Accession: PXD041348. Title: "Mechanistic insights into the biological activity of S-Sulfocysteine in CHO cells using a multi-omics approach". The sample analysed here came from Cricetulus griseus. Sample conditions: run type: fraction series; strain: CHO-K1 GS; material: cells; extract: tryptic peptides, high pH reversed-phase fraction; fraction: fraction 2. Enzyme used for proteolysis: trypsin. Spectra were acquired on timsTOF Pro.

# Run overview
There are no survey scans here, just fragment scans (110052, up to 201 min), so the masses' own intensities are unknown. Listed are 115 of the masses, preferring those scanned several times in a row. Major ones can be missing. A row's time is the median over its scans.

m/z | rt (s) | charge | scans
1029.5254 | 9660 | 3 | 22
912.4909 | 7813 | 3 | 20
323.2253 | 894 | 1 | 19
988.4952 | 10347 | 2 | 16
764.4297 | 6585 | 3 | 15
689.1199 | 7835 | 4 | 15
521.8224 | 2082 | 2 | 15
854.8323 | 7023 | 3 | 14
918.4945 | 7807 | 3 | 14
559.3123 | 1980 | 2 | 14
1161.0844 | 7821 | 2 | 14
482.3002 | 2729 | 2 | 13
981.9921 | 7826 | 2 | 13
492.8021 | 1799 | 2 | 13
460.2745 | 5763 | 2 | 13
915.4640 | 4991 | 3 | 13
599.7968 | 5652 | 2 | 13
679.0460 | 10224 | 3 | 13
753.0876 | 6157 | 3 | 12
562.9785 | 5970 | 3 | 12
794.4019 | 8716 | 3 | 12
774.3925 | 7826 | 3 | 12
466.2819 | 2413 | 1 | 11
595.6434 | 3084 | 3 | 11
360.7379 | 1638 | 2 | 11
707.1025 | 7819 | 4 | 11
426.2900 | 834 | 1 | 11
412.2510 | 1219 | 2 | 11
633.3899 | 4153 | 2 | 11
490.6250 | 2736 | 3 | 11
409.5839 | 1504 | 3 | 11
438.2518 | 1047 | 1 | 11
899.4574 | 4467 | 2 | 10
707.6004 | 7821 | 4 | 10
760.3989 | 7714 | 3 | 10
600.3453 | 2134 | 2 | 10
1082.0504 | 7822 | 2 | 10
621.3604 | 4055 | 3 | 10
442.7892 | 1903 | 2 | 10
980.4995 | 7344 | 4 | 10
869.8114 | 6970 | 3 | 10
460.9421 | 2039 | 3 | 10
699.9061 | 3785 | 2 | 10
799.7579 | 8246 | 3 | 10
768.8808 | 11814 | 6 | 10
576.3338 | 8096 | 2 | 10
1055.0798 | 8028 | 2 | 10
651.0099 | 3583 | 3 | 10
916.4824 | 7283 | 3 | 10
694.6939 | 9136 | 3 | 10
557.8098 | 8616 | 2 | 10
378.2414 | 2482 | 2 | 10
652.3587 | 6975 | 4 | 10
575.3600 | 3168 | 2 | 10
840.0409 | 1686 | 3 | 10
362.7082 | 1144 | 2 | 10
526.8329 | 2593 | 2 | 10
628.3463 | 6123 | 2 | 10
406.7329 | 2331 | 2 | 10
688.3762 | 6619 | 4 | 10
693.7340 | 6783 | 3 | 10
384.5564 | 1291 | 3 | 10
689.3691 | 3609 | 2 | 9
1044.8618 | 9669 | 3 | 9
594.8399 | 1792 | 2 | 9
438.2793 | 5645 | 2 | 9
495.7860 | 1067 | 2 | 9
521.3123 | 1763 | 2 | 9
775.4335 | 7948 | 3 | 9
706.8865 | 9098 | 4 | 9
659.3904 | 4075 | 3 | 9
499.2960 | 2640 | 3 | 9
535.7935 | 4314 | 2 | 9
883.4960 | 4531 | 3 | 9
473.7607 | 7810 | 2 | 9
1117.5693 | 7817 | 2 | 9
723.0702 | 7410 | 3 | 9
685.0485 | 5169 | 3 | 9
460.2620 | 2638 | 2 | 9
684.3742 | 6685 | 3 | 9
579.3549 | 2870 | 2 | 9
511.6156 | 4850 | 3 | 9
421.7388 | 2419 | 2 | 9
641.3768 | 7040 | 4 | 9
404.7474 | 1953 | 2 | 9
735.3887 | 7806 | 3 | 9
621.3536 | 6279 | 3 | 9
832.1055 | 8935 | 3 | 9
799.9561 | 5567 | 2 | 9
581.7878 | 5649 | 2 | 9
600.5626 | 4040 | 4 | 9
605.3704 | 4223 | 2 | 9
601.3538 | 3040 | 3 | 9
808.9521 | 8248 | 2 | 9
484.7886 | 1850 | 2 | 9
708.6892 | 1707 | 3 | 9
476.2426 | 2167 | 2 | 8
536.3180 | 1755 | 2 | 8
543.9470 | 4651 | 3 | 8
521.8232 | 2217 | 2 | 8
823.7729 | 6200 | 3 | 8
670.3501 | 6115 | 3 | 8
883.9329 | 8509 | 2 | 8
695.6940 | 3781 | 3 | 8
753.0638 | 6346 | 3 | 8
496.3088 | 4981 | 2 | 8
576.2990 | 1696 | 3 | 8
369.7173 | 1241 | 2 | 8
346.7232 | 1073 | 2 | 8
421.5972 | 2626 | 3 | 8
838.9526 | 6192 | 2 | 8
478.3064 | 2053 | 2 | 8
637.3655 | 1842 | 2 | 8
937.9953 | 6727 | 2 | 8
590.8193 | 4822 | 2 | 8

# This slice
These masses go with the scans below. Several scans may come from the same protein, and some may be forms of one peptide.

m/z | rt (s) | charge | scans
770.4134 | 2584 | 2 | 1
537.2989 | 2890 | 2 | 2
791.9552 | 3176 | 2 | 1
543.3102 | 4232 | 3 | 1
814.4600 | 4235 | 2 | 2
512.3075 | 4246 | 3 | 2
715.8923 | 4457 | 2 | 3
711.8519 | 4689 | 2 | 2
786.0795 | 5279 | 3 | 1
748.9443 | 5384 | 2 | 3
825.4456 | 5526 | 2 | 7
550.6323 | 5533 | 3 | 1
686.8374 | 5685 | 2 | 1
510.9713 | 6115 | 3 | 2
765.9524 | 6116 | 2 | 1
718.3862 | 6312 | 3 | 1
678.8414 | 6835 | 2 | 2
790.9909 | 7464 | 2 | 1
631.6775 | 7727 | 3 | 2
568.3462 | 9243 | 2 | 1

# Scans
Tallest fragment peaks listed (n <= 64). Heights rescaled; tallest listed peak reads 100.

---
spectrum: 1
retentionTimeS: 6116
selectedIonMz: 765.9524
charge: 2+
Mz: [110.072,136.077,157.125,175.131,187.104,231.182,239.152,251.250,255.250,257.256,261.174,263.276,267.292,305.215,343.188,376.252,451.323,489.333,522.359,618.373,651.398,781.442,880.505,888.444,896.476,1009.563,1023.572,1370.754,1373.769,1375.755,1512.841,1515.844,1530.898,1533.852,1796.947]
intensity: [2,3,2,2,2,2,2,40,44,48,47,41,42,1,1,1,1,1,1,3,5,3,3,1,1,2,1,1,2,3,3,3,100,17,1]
Fragment ions:
y1 +K(tmtpro) 451.323
y2 +A 522.359
y3 +E 651.398
b1 +(tmtpro)-A 376.252
b2 +L 489.333
b3 +E 618.373
b4 +Y 781.442
b5 +V 880.505
b6 +E 1009.563
p 1530.898
imm. Y 136.077
cleaved tag 305.215
Likeliest peptide: (tmtpro)-ALEYVEAK(tmtpro) [high, 90%]
From: Protein RRP5 homolog (Pdcd11, A0A061IFF9)

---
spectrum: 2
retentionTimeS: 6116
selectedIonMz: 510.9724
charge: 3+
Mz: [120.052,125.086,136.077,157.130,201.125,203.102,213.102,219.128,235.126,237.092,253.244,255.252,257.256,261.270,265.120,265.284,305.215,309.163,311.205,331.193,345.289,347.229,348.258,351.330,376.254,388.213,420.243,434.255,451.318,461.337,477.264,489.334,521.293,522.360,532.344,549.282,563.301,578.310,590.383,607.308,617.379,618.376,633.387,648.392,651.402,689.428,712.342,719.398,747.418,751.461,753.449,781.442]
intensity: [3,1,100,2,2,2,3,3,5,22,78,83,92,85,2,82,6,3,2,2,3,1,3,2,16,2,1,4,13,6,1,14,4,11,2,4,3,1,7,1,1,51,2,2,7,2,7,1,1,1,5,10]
Same neutral mass as scan 1, at another charge and at about the same time. Shared peaks include that scan's b1, b2, b3, b4, y1, y2 and y3.
Fragment ions:
y1 +K(tmtpro) 451.318
y2 +A 522.360
y3 +E 651.402
b1 +(tmtpro)-A 376.254
b2 +L 489.334
b3 +E 618.376
b4 +Y 781.442
y3-H2O 633.387
a1 348.258
a2 461.337
a3 590.383
a4 753.449
imm. Y 136.077
cleaved tag 305.215
Likeliest peptide: (tmtpro)-ALEYVEAK(tmtpro) [very high, 99%]
From: Protein RRP5 homolog (Pdcd11, A0A061IFF9)

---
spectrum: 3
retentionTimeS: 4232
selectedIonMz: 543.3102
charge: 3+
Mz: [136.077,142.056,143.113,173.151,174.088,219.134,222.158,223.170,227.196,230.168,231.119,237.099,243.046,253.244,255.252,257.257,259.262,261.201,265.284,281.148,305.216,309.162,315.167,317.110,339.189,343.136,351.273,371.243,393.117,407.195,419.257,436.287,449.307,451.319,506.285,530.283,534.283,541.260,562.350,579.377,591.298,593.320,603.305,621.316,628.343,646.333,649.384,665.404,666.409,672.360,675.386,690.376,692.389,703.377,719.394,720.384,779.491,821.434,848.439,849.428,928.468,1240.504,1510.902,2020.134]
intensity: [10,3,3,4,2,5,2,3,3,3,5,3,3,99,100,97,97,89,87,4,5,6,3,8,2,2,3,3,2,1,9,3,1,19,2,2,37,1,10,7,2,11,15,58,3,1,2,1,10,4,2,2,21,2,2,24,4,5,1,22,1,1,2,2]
Fragment ions:
y1 +K(tmtpro) 451.319
y2 +Q 579.377
y3 +S 666.409
y4 +I 779.491
b1 +(tmtpro)-N 419.257
b2 +D 534.283
b3 +S 621.316
b4 +V 720.384
b5 +E 849.428
y2-NH3 562.350
y3-NH3 649.384
b3-H2O 603.305
a2 506.285
a3 593.320
a4 692.389
a5 821.434
cleaved tag 305.216
Likeliest peptide: (tmtpro)-NDSVEISQK(tmtpro) [very high, 99%]
From: Protein RRP5 homolog (Pdcd11, A0A061IFF9)

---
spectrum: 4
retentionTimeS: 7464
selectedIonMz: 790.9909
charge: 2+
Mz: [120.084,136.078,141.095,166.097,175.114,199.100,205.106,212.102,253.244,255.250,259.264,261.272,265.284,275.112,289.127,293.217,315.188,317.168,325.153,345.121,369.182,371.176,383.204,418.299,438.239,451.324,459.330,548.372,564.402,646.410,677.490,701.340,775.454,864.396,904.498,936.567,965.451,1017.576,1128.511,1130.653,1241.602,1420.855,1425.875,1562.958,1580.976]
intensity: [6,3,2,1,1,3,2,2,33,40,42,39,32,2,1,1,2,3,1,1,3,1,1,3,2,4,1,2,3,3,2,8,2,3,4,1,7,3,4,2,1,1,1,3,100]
Fragment ions:
y1 +K(tmtpro) 451.324
y2 +L 564.402
y3 +L 677.490
b1 +(tmtpro)-L 418.299
b3 +VE 646.410
b4 +E 775.454
b5 +E 904.498
b6 +L 1017.576
b7 +L 1130.653
p 1580.976
Likeliest peptide: (tmtpro)-LVEEELLK(tmtpro) [high, 90%]
From: HIRA-interacting protein 3 (Hirip3, G3I4I2)

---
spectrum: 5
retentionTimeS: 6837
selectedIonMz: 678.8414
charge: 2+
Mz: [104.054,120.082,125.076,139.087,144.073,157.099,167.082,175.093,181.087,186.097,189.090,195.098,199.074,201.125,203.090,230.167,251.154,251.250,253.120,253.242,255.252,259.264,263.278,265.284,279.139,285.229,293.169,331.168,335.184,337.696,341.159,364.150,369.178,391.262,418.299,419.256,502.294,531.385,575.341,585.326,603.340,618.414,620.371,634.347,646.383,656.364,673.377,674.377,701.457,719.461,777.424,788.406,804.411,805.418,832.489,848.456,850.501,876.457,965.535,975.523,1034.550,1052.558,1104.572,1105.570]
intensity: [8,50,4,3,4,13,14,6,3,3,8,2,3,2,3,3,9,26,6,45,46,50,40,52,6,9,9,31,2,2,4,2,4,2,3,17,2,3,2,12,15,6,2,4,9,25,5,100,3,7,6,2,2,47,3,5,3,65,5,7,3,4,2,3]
Fragment ions:
y2 +SF 253.120
b1 +(tmtpro)-N 419.256
b3 +PS 603.340
b4 +A 674.377
b5 +M 805.418
b6 +A 876.457
b7 +V 975.523
b8 +E 1104.572
y3-H2O 364.150
b3-H2O 585.326
b4-H2O 656.364
a1 391.262
a3 575.341
a4 646.383
a5 777.424
a6 848.456
imm. M 104.054
imm. F 120.082
Likeliest peptide: (tmtpro)-NPSAMAVESF [very high, 99%]
From: Transmembrane protein 43 (Tmem43, G3GS14)

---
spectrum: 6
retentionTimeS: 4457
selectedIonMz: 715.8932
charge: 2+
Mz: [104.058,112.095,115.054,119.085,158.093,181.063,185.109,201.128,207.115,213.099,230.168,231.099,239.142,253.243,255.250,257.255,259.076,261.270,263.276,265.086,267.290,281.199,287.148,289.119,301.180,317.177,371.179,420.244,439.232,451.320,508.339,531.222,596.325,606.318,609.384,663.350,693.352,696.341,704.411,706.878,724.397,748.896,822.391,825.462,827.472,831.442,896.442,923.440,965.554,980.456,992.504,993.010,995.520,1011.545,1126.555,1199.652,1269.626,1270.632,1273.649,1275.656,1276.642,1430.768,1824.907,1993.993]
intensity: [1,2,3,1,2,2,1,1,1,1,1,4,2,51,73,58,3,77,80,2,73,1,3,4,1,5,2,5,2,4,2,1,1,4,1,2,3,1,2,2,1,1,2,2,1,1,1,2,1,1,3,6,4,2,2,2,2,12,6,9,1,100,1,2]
Fragment ions:
y1 +K(tmtpro) 451.320
y2 +G 508.339
y3 +T 609.384
y5 +SE 825.462
y6 +W 1011.545
b1 +(tmtpro)-D 420.244
b2 +W 606.318
b3 +S 693.352
b4 +E 822.391
b5 +T 923.440
b6 +G 980.456
p-H2O++ 706.878
p 1430.768
Likeliest peptide: (tmtpro)-DWSETGK(tmtpro) [high, 90%]
From: Carnosine N-methyltransferase (Carnmt1, A0A061ID63)

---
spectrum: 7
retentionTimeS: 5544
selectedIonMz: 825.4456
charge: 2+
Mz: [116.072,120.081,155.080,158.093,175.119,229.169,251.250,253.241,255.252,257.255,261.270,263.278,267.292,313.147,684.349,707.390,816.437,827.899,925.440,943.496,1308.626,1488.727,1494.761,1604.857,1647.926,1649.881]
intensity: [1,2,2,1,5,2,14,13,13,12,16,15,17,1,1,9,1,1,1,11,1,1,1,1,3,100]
Fragment ions:
y1 +R 175.119
y8 943.496
b4 707.390
y1-NH3 158.093
p-H2O++ 816.437
p 1649.881
imm. F 120.081
Likeliest peptide: (tmtpro)-VTSDPQPGFLER [low, 60%]
From: Transmembrane protein 43 (Tmem43, G3GS14), if the peptide is right

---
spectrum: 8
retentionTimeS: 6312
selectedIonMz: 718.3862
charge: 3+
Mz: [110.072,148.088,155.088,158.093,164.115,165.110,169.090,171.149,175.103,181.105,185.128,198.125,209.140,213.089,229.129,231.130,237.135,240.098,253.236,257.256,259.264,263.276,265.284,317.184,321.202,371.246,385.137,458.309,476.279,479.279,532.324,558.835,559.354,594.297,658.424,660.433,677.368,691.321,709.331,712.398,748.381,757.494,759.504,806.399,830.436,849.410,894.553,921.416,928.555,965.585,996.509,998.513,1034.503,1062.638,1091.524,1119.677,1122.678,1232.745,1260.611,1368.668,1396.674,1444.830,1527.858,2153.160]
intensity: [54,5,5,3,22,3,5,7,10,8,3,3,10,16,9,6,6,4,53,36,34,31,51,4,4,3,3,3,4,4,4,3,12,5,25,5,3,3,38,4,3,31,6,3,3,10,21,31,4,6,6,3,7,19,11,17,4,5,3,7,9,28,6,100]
Fragment ions:
y4 458.309
y5 +T 559.354
y6 +V 658.424
y7 +V 757.494
y8 +H 894.553
y9 +A 965.585
y10 +P 1062.638
y11 +G 1119.677
y12 +L 1232.745
y14 +PD 1444.830
b2 +(tmtpro)-SS 479.279
b3 +D 594.297
b4 +D 709.331
b5 +P 806.399
b6 +D 921.416
b7 +L 1034.503
b8 +G 1091.524
b11 +PAH 1396.674
b12++ +V 748.381
y1-NH3 158.093
y2-NH3 229.129
y6-NH3++ 321.202
b4-H2O 691.321
a11 1368.668
p-H2O+++ 712.398
p 2153.160
int. IA 185.128
int. HV-CO 209.140
int. DP 213.089
int. HV 237.135
imm. H 110.072
Likeliest peptide: (tmtpro)-SSDDPDLGPAHVVTVIAR [very high, 99%]
From: Transmembrane protein 43 (Tmem43, G3GS14)

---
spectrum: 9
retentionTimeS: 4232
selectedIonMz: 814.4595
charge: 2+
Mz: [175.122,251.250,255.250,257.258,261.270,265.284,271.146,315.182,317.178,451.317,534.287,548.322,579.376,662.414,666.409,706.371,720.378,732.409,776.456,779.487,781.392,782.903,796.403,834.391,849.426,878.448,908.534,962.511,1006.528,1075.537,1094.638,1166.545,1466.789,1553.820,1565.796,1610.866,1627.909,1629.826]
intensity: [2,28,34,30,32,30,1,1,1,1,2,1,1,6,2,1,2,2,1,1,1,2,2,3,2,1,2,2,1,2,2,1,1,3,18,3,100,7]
The same neutral mass as scan 3, in a different charge state and at about the same time. The peaks in common include scan 3's b2, b4, b5, y1, y2, y3 and y4.
Fragment ions:
y1 +K(tmtpro) 451.317
y2 +Q 579.376
y3 +S 666.409
y4 +I 779.487
y5 +E 908.534
y7 +SV 1094.638
b2 +(tmtpro)-ND 534.287
b4 +SV 720.378
b5 +E 849.426
b6 +I 962.511
p 1627.909
Likeliest peptide: (tmtpro)-NDSVEISQK(tmtpro) [high, 90%]
From: Protein RRP5 homolog (Pdcd11, A0A061IFF9)
Likely also present: (tmtpro)-NEASATQC(cam)ITC(cam)QNPNK(tmtpro), charge 3, m/z 815.41; its peaks: y3 662.414, b4 706.371, y4 776.456, b6 878.448, b8 1166.545

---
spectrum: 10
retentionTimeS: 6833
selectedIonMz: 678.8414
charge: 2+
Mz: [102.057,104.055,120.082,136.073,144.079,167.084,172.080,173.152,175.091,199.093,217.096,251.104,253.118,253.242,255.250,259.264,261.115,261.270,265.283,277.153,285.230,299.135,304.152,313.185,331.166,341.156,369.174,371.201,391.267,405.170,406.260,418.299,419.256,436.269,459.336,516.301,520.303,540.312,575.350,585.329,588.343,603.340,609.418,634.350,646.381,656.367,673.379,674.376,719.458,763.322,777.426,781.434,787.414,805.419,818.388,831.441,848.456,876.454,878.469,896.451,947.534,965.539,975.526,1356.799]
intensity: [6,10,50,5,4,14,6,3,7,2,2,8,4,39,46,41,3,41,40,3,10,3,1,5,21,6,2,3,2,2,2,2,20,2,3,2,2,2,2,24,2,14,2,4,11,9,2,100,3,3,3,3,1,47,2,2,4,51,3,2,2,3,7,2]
The same precursor as scan 5 and at about the same time. Recurring here: that scan's b1, b3, b4, b5, b6, b7 and y2.
Fragment ions:
y2 +SF 253.118
b1 +(tmtpro)-N 419.256
b3 +PS 603.340
b4 +A 674.376
b5 +M 805.419
b6 +A 876.454
b7 +V 975.526
b3-H2O 585.329
b4-H2O 656.367
b5-H2O 787.414
a1 391.267
a3 575.350
a4 646.381
a5 777.426
a6 848.456
imm. M 104.055
imm. F 120.082
Likeliest peptide: (tmtpro)-NPSAMAVESF [very high, 99%]
From: Transmembrane protein 43 (Tmem43, G3GS14)

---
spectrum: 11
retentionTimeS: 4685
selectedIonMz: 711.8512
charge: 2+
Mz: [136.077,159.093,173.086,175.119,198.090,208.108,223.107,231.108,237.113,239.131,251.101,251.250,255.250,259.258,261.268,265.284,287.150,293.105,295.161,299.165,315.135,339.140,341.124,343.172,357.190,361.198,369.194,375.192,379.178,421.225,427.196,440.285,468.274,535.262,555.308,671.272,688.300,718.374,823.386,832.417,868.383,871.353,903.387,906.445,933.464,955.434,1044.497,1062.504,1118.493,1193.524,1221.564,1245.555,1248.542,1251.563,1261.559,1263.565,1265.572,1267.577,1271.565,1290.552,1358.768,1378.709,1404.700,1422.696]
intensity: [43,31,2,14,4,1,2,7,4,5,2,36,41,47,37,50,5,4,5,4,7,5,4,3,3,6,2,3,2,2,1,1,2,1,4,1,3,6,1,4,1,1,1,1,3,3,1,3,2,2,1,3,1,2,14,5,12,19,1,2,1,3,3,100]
Fragment ions:
y1 +R 175.119
y2 +W 361.198
y7 955.434
b1 +(tmtpro)-Y 468.274
b2 +S 555.308
b3 +Y 718.374
b4 +N 832.417
b5 +T 933.464
b6 +E 1062.504
y5-NH3 688.300
b6-H2O 1044.497
a1 440.285
p 1422.696
imm. Y 136.077
imm. W 159.093
Likeliest peptide: (tmtpro)-YSYNTEWR [very high, 99%]
From: Transmembrane protein 43 (Tmem43, G3GS14)

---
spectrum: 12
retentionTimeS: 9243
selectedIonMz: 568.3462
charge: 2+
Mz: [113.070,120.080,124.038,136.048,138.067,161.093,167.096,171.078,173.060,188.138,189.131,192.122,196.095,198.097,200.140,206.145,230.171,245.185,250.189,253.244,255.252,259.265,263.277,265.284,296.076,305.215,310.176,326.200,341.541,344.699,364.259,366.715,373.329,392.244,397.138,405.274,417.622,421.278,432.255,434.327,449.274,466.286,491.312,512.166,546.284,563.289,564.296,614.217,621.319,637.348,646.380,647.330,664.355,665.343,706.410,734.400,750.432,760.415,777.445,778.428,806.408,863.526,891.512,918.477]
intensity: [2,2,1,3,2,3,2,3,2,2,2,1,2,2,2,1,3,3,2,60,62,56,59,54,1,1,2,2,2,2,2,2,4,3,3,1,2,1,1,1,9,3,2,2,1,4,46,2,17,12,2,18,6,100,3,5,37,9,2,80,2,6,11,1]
Fragment ions:
y2 +LL 245.185
b1 +(tmtpro)-S 392.244
b3 +GD 564.296
b4 +T 665.343
b5 +L 778.428
b6 +L 891.512
b3-H2O 546.284
b4-H2O 647.330
b5-H2O 760.415
a2 421.278
a4 637.348
a5 750.432
cleaved tag 305.215
Likeliest peptide: (tmtpro)-SGDTLLLL [very high, 99%]
From: Transmembrane protein 43 (Tmem43, G3GS14)

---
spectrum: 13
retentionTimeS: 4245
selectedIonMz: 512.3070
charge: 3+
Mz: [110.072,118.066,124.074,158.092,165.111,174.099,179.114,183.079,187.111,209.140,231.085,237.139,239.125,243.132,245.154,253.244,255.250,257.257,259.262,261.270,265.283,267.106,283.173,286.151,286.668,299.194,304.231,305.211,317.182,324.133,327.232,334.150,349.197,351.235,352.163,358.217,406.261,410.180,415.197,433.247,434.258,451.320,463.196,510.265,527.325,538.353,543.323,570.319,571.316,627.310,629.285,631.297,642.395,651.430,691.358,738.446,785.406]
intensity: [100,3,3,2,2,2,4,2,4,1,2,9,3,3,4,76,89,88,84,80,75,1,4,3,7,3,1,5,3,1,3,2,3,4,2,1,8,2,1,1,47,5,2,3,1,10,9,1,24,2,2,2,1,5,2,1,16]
Fragment ions:
y1 +K(tmtpro) 451.320
y2 +S 538.353
y3 +I 651.430
b1 +(tmtpro)-E 434.258
b2 +H 571.316
b4 +VD 785.406
a1 406.261
a2 543.323
a3 642.395
int. HVD 352.163
imm. H 110.072
Likeliest peptide: (tmtpro)-EHVDVISK(tmtpro) [very high, 98%]
From: Protein RRP5 homolog (Pdcd11, A0A061IFF9)

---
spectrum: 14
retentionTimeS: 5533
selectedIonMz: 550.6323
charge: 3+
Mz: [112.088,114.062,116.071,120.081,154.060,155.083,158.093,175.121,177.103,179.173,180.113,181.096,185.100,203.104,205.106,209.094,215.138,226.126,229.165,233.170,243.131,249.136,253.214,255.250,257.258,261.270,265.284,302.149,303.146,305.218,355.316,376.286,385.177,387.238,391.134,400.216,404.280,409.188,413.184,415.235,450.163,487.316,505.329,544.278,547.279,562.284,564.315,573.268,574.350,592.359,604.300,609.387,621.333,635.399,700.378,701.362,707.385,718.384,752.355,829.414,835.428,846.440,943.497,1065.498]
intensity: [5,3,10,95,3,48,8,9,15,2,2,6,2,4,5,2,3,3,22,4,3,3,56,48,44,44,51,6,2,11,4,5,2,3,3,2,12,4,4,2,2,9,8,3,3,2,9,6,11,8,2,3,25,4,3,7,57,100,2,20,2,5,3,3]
Fragment ions:
y1 +R 175.121
y4 +FLE 564.315
y5 +G 621.333
y6 +P 718.384
y7 +Q 846.440
y8 +P 943.497
b1 +(tmtpro)-V 404.280
b2 +T 505.329
b3 +S 592.359
b4 +D 707.385
y1-NH3 158.093
y3-NH3 400.216
y4-NH3 547.279
y5-NH3 604.300
y6-H2O 700.378
y6-NH3 701.362
y7-NH3 829.414
b2-H2O 487.316
b3-H2O 574.350
a1 376.286
int. LE-CO 215.138
int. LE 243.131
int. PGF 302.149
int. PGFL 415.235
int. PGFLE 544.278
imm. R-NH3 112.088
imm. F 120.081
Likeliest peptide: (tmtpro)-VTSDPQPGFLER [very high, 99%]
From: Transmembrane protein 43 (Tmem43, G3GS14)

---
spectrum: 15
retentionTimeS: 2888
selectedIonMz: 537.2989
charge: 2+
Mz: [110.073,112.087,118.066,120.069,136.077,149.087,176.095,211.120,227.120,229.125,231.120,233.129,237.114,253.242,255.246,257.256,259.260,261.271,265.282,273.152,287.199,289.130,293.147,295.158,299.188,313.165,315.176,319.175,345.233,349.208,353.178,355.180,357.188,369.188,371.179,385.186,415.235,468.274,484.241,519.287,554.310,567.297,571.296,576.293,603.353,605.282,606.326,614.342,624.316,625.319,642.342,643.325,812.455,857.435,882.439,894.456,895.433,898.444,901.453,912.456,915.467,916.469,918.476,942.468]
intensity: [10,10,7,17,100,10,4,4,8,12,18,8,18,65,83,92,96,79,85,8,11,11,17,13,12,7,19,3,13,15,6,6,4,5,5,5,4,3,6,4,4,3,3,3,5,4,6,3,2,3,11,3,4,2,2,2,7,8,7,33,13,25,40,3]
Fragment ions:
y3 +GSR 319.175
y5 +SI 519.287
y6 +S 606.326
b1 +(tmtpro)-Y 468.274
b3 +SS 642.342
b5 +IG 812.455
y4-NH3 415.235
a3 614.342
imm. R-NH3 112.087
imm. Y 136.077
Likeliest peptide: (tmtpro)-YSSIGSR [low, 60%]
From: Transmembrane protein 43 (Tmem43, G3GS14), if the peptide is right

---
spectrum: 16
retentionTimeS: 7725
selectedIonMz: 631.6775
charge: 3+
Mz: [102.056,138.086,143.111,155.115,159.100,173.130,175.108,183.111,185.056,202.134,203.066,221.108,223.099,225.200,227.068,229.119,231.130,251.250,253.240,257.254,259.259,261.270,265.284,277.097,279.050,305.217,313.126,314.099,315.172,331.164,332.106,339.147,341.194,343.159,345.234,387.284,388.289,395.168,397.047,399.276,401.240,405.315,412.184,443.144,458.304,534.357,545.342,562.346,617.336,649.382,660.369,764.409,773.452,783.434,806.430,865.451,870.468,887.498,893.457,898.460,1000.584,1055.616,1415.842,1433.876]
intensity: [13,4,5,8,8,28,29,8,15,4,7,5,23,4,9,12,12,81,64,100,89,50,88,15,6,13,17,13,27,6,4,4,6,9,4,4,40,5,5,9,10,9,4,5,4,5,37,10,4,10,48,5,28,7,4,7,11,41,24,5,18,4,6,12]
Fragment ions:
y4 458.304
y5 +S 545.342
y6 +D 660.369
y7 +L 773.452
y8 +N 887.498
y9 +L 1000.584
b3 +(ac)-SDS 332.106
b5 +EK(tmtpro) 893.457
b8++ +LNL 617.336
y8-NH3 870.468
y10-NH3 1415.842
b2-H2O 227.068
b3-H2O 314.099
b4-H2O 443.144
a1 102.056
int. NLD 343.159
int. SEK(tmtpro) 649.382
int. DSEK(tmtpro) 764.409
cleaved tag 305.217
Likeliest peptide: (ac)-SDSEK(tmtpro)LNLDSIIGR [very high, 99%]
From: Serine/threonine-protein phosphatase (Ppp1ca, A0A8C2LGY1)

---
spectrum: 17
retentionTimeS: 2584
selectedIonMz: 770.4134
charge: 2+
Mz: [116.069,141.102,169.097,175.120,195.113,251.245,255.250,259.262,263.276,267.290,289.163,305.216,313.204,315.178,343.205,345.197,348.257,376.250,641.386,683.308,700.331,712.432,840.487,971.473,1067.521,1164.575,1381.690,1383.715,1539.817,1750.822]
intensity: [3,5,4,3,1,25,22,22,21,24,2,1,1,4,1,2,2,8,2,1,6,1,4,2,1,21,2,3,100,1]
Fragment ions:
y1 +R 175.120
y3 +GG 289.163
y7 700.331
y11 1067.521
y12 +P 1164.575
b1 +(tmtpro)-A 376.250
b4 +PPA 641.386
b5 +A 712.432
b6 +Q 840.487
y7-NH3 683.308
a1 348.257
p 1539.817
cleaved tag 305.216
Likeliest peptide: (tmtpro)-APPAAQPAQDGGR [very high, 99%]
From: Carnosine N-methyltransferase (Carnmt1, A0A061ID63)

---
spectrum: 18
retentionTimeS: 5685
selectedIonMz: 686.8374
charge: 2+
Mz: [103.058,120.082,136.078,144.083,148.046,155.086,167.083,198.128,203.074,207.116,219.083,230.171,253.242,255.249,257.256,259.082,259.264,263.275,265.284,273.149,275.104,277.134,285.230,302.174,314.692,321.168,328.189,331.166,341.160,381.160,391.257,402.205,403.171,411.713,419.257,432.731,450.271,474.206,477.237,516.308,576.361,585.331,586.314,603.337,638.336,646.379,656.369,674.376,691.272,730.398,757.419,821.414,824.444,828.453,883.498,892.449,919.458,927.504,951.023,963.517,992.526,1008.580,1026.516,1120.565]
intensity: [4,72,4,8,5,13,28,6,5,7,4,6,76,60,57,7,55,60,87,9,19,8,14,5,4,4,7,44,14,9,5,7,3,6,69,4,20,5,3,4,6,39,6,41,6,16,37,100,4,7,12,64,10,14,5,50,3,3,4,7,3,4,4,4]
Against scan 5, the neutral mass is about 15.99 Da heavier. Recurring here: scan 5's b1, b3 and b4. Moved by the same mass: that scan's b5 to 821.414, b6 to 892.449, b8 to 1120.565.
Fragment ions:
b1 +(tmtpro)-N 419.257
b2 +P 516.308
b3 +S 603.337
b4 +A 674.376
b5 +M(ox) 821.414
b6 +A 892.449
b8 +VE 1120.565
b3-H2O 585.331
b3-NH3 586.314
b4-H2O 656.369
b5-CH4SO 757.419
b6-CH4SO 828.453
a1 391.257
a4 646.379
imm. F 120.082
Likeliest peptide: (tmtpro)-NPSAM(ox)AVESF [very high, 98%]
From: Transmembrane protein 43 (Tmem43, G3GS14)

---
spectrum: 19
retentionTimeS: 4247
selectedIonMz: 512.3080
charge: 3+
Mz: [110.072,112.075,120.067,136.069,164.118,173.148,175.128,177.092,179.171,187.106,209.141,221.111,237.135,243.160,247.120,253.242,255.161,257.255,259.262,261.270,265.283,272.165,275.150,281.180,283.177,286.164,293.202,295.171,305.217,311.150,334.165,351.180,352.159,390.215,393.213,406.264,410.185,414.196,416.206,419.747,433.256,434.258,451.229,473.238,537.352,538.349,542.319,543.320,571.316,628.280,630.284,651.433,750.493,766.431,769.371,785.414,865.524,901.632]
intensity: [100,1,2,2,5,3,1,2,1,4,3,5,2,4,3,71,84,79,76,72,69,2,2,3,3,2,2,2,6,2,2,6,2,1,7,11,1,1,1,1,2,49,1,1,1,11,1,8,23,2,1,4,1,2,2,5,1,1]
Same precursor as scan 13 and at about the same time. Shared peaks include that scan's b1, b2, b4, y2 and y3.
Fragment ions:
y2 +SK(tmtpro) 538.349
y3 +I 651.433
y4 +V 750.493
y5 +D 865.524
b1 +(tmtpro)-E 434.258
b2 +H 571.316
b2++ 286.164
b4 +VD 785.414
b4++ 393.213
y7-H2O++ 542.319
a1 406.264
a2 543.320
int. HVD 352.159
int. HVDV 451.229
imm. H 110.072
cleaved tag 305.217
Likeliest peptide: (tmtpro)-EHVDVISK(tmtpro) [very high, 99%]
From: Protein RRP5 homolog (Pdcd11, A0A061IFF9)

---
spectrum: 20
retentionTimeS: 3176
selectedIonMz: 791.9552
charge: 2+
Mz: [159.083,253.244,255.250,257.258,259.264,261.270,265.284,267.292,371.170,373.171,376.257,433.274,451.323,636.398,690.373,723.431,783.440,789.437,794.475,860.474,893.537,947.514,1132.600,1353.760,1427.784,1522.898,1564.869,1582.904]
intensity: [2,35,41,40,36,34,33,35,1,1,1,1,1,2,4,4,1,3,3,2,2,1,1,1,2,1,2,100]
Fragment ions:
y1 +K(tmtpro) 451.323
y3 +GQ 636.398
y4 +S 723.431
y5 +A 794.475
y6 +V 893.537
b1 +(tmtpro)-A 376.257
b2 +G 433.274
b4 +QE 690.373
b5 +V 789.437
b6 +A 860.474
b7 +S 947.514
b9 +GQ 1132.600
p-NH3++ 783.440
p 1582.904
Likeliest peptide: (tmtpro)-AGQEVASGQK(tmtpro) [high, 90%]
From: Protein RRP5 homolog (Pdcd11, A0A061IFF9)

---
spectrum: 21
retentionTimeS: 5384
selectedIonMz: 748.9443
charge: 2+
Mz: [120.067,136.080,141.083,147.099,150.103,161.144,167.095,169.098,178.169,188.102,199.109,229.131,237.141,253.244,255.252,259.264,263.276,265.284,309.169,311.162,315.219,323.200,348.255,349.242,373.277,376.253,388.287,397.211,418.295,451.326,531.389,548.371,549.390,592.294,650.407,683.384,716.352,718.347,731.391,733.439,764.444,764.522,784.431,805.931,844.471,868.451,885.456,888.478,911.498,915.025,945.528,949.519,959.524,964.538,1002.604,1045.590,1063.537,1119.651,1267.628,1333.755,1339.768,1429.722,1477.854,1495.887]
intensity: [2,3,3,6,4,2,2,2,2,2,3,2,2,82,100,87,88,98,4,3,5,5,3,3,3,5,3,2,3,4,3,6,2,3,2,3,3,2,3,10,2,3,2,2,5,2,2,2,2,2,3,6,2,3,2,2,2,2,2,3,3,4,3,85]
Fragment ions:
y1 +K(tmtpro) 451.326
y2 +P 548.371
y4 +SE 764.444
b1 +(tmtpro)-L 418.295
b2 +L 531.389
b4 +SD 733.439
b6 +SE 949.519
Likeliest peptide: (tmtpro)-LLSDSEPK(tmtpro) [high, 90%]
From: Protein RRP5 homolog (Pdcd11, A0A061IFF9)

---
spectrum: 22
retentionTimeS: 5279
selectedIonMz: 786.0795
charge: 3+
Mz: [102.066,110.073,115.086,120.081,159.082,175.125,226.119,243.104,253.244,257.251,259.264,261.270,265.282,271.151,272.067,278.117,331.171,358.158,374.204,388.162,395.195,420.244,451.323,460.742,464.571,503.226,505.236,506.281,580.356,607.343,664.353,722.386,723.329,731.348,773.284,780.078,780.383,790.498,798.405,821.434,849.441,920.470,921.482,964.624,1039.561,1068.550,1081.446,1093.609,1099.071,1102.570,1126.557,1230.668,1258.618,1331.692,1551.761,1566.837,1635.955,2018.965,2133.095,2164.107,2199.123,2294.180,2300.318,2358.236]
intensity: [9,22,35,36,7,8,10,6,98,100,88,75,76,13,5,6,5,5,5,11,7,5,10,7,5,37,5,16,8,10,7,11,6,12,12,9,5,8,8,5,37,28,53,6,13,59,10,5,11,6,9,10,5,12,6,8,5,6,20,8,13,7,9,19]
Fragment ions:
y1 +K(tmtpro) 451.323
y2 +E 580.356
y4 +PL 790.498
y7 +SES 1093.609
y8 +H 1230.668
y9 +T 1331.692
b1 +(tmtpro)-D 420.244
b5 798.405
b8 +LNT 1126.557
b5-H2O 780.383
b11-H2O++ 731.348
p-H2O+++ 780.078
imm. H 110.073
Likeliest peptide: (tmtpro)-DGYSALNTHSESPLEK(tmtpro) [high, 90%]
From: Protein RRP5 homolog (Pdcd11, A0A061IFF9)

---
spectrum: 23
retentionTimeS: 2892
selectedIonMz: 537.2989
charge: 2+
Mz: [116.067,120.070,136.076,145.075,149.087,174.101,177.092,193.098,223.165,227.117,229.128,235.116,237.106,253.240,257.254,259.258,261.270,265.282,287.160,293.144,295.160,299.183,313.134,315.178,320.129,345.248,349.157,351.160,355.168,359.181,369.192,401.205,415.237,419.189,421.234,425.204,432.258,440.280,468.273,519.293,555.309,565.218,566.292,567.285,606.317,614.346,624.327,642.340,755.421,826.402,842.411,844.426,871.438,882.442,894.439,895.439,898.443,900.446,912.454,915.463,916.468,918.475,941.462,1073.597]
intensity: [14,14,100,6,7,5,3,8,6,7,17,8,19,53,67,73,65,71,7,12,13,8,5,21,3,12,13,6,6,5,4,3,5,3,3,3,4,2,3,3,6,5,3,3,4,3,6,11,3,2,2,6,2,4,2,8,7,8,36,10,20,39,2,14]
Fragment ions:
y4 432.258
y5 +S 519.293
y6 +S 606.317
b1 +(tmtpro)-Y 468.273
b2 +S 555.309
b3 +S 642.340
b4 +I 755.421
y4-NH3 415.237
b3-H2O 624.327
a1 440.280
a3 614.346
imm. Y 136.076
Likeliest peptide: (tmtpro)-YSSIGSR [very low, 35%]
From: Transmembrane protein 43 (Tmem43, G3GS14), if the peptide is right

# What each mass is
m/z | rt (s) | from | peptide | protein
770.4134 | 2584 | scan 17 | (tmtpro)-APPAAQPAQDGGR | Carnmt1
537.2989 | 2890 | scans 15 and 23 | (tmtpro)-YSSIGSR (uncertain) | Tmem43, if the peptide is right
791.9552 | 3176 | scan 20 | (tmtpro)-AGQEVASGQK(tmtpro) | Pdcd11
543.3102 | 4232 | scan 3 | (tmtpro)-NDSVEISQK(tmtpro) | Pdcd11
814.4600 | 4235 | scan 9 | (tmtpro)-NDSVEISQK(tmtpro) | Pdcd11
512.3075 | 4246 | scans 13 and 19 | (tmtpro)-EHVDVISK(tmtpro) | Pdcd11
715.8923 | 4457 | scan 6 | (tmtpro)-DWSETGK(tmtpro) | Carnmt1
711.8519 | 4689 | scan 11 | (tmtpro)-YSYNTEWR | Tmem43
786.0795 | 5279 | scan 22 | (tmtpro)-DGYSALNTHSESPLEK(tmtpro) | Pdcd11
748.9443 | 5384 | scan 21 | (tmtpro)-LLSDSEPK(tmtpro) | Pdcd11
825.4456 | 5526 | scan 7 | (tmtpro)-VTSDPQPGFLER (uncertain) | Tmem43, if the peptide is right
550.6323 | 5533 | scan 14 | (tmtpro)-VTSDPQPGFLER | Tmem43
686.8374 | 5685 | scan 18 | (tmtpro)-NPSAM(ox)AVESF | Tmem43
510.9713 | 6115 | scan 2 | (tmtpro)-ALEYVEAK(tmtpro) | Pdcd11
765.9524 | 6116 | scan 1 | (tmtpro)-ALEYVEAK(tmtpro) | Pdcd11
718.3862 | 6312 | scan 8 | (tmtpro)-SSDDPDLGPAHVVTVIAR | Tmem43
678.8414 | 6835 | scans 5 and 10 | (tmtpro)-NPSAMAVESF | Tmem43
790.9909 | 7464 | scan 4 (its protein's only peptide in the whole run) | (tmtpro)-LVEEELLK(tmtpro) | Hirip3 (rests on one peptide)
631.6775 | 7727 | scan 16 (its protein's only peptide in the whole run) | (ac)-SDSEK(tmtpro)LNLDSIIGR | Ppp1ca (rests on one peptide)
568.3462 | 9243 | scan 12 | (tmtpro)-SGDTLLLL | Tmem43

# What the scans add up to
- Scans 1, 2, 3, 9, 13, 19, 20, 21 and 22: 6 peptides of Protein RRP5 homolog (Pdcd11, A0A061IFF9). These scans cover residues 612-628, 881-890, 1129-1144, 1758-1765 and 1857-1864 of its 1870 residues.
- Scans 5, 8, 10, 11, 12, 14 and 18: 5 peptides of Transmembrane protein 43 (Tmem43, G3GS14). These scans cover residues 17-28, 145-152, 169-178, 249-266 and 279-286 of its 400 residues. Scans 7, 15 and 23 may belong here too.
- Scans 6 and 17: 2 peptides of Carnosine N-methyltransferase (Carnmt1, A0A061ID63). These scans cover residues 7-19 and 159-165 of its 400 residues.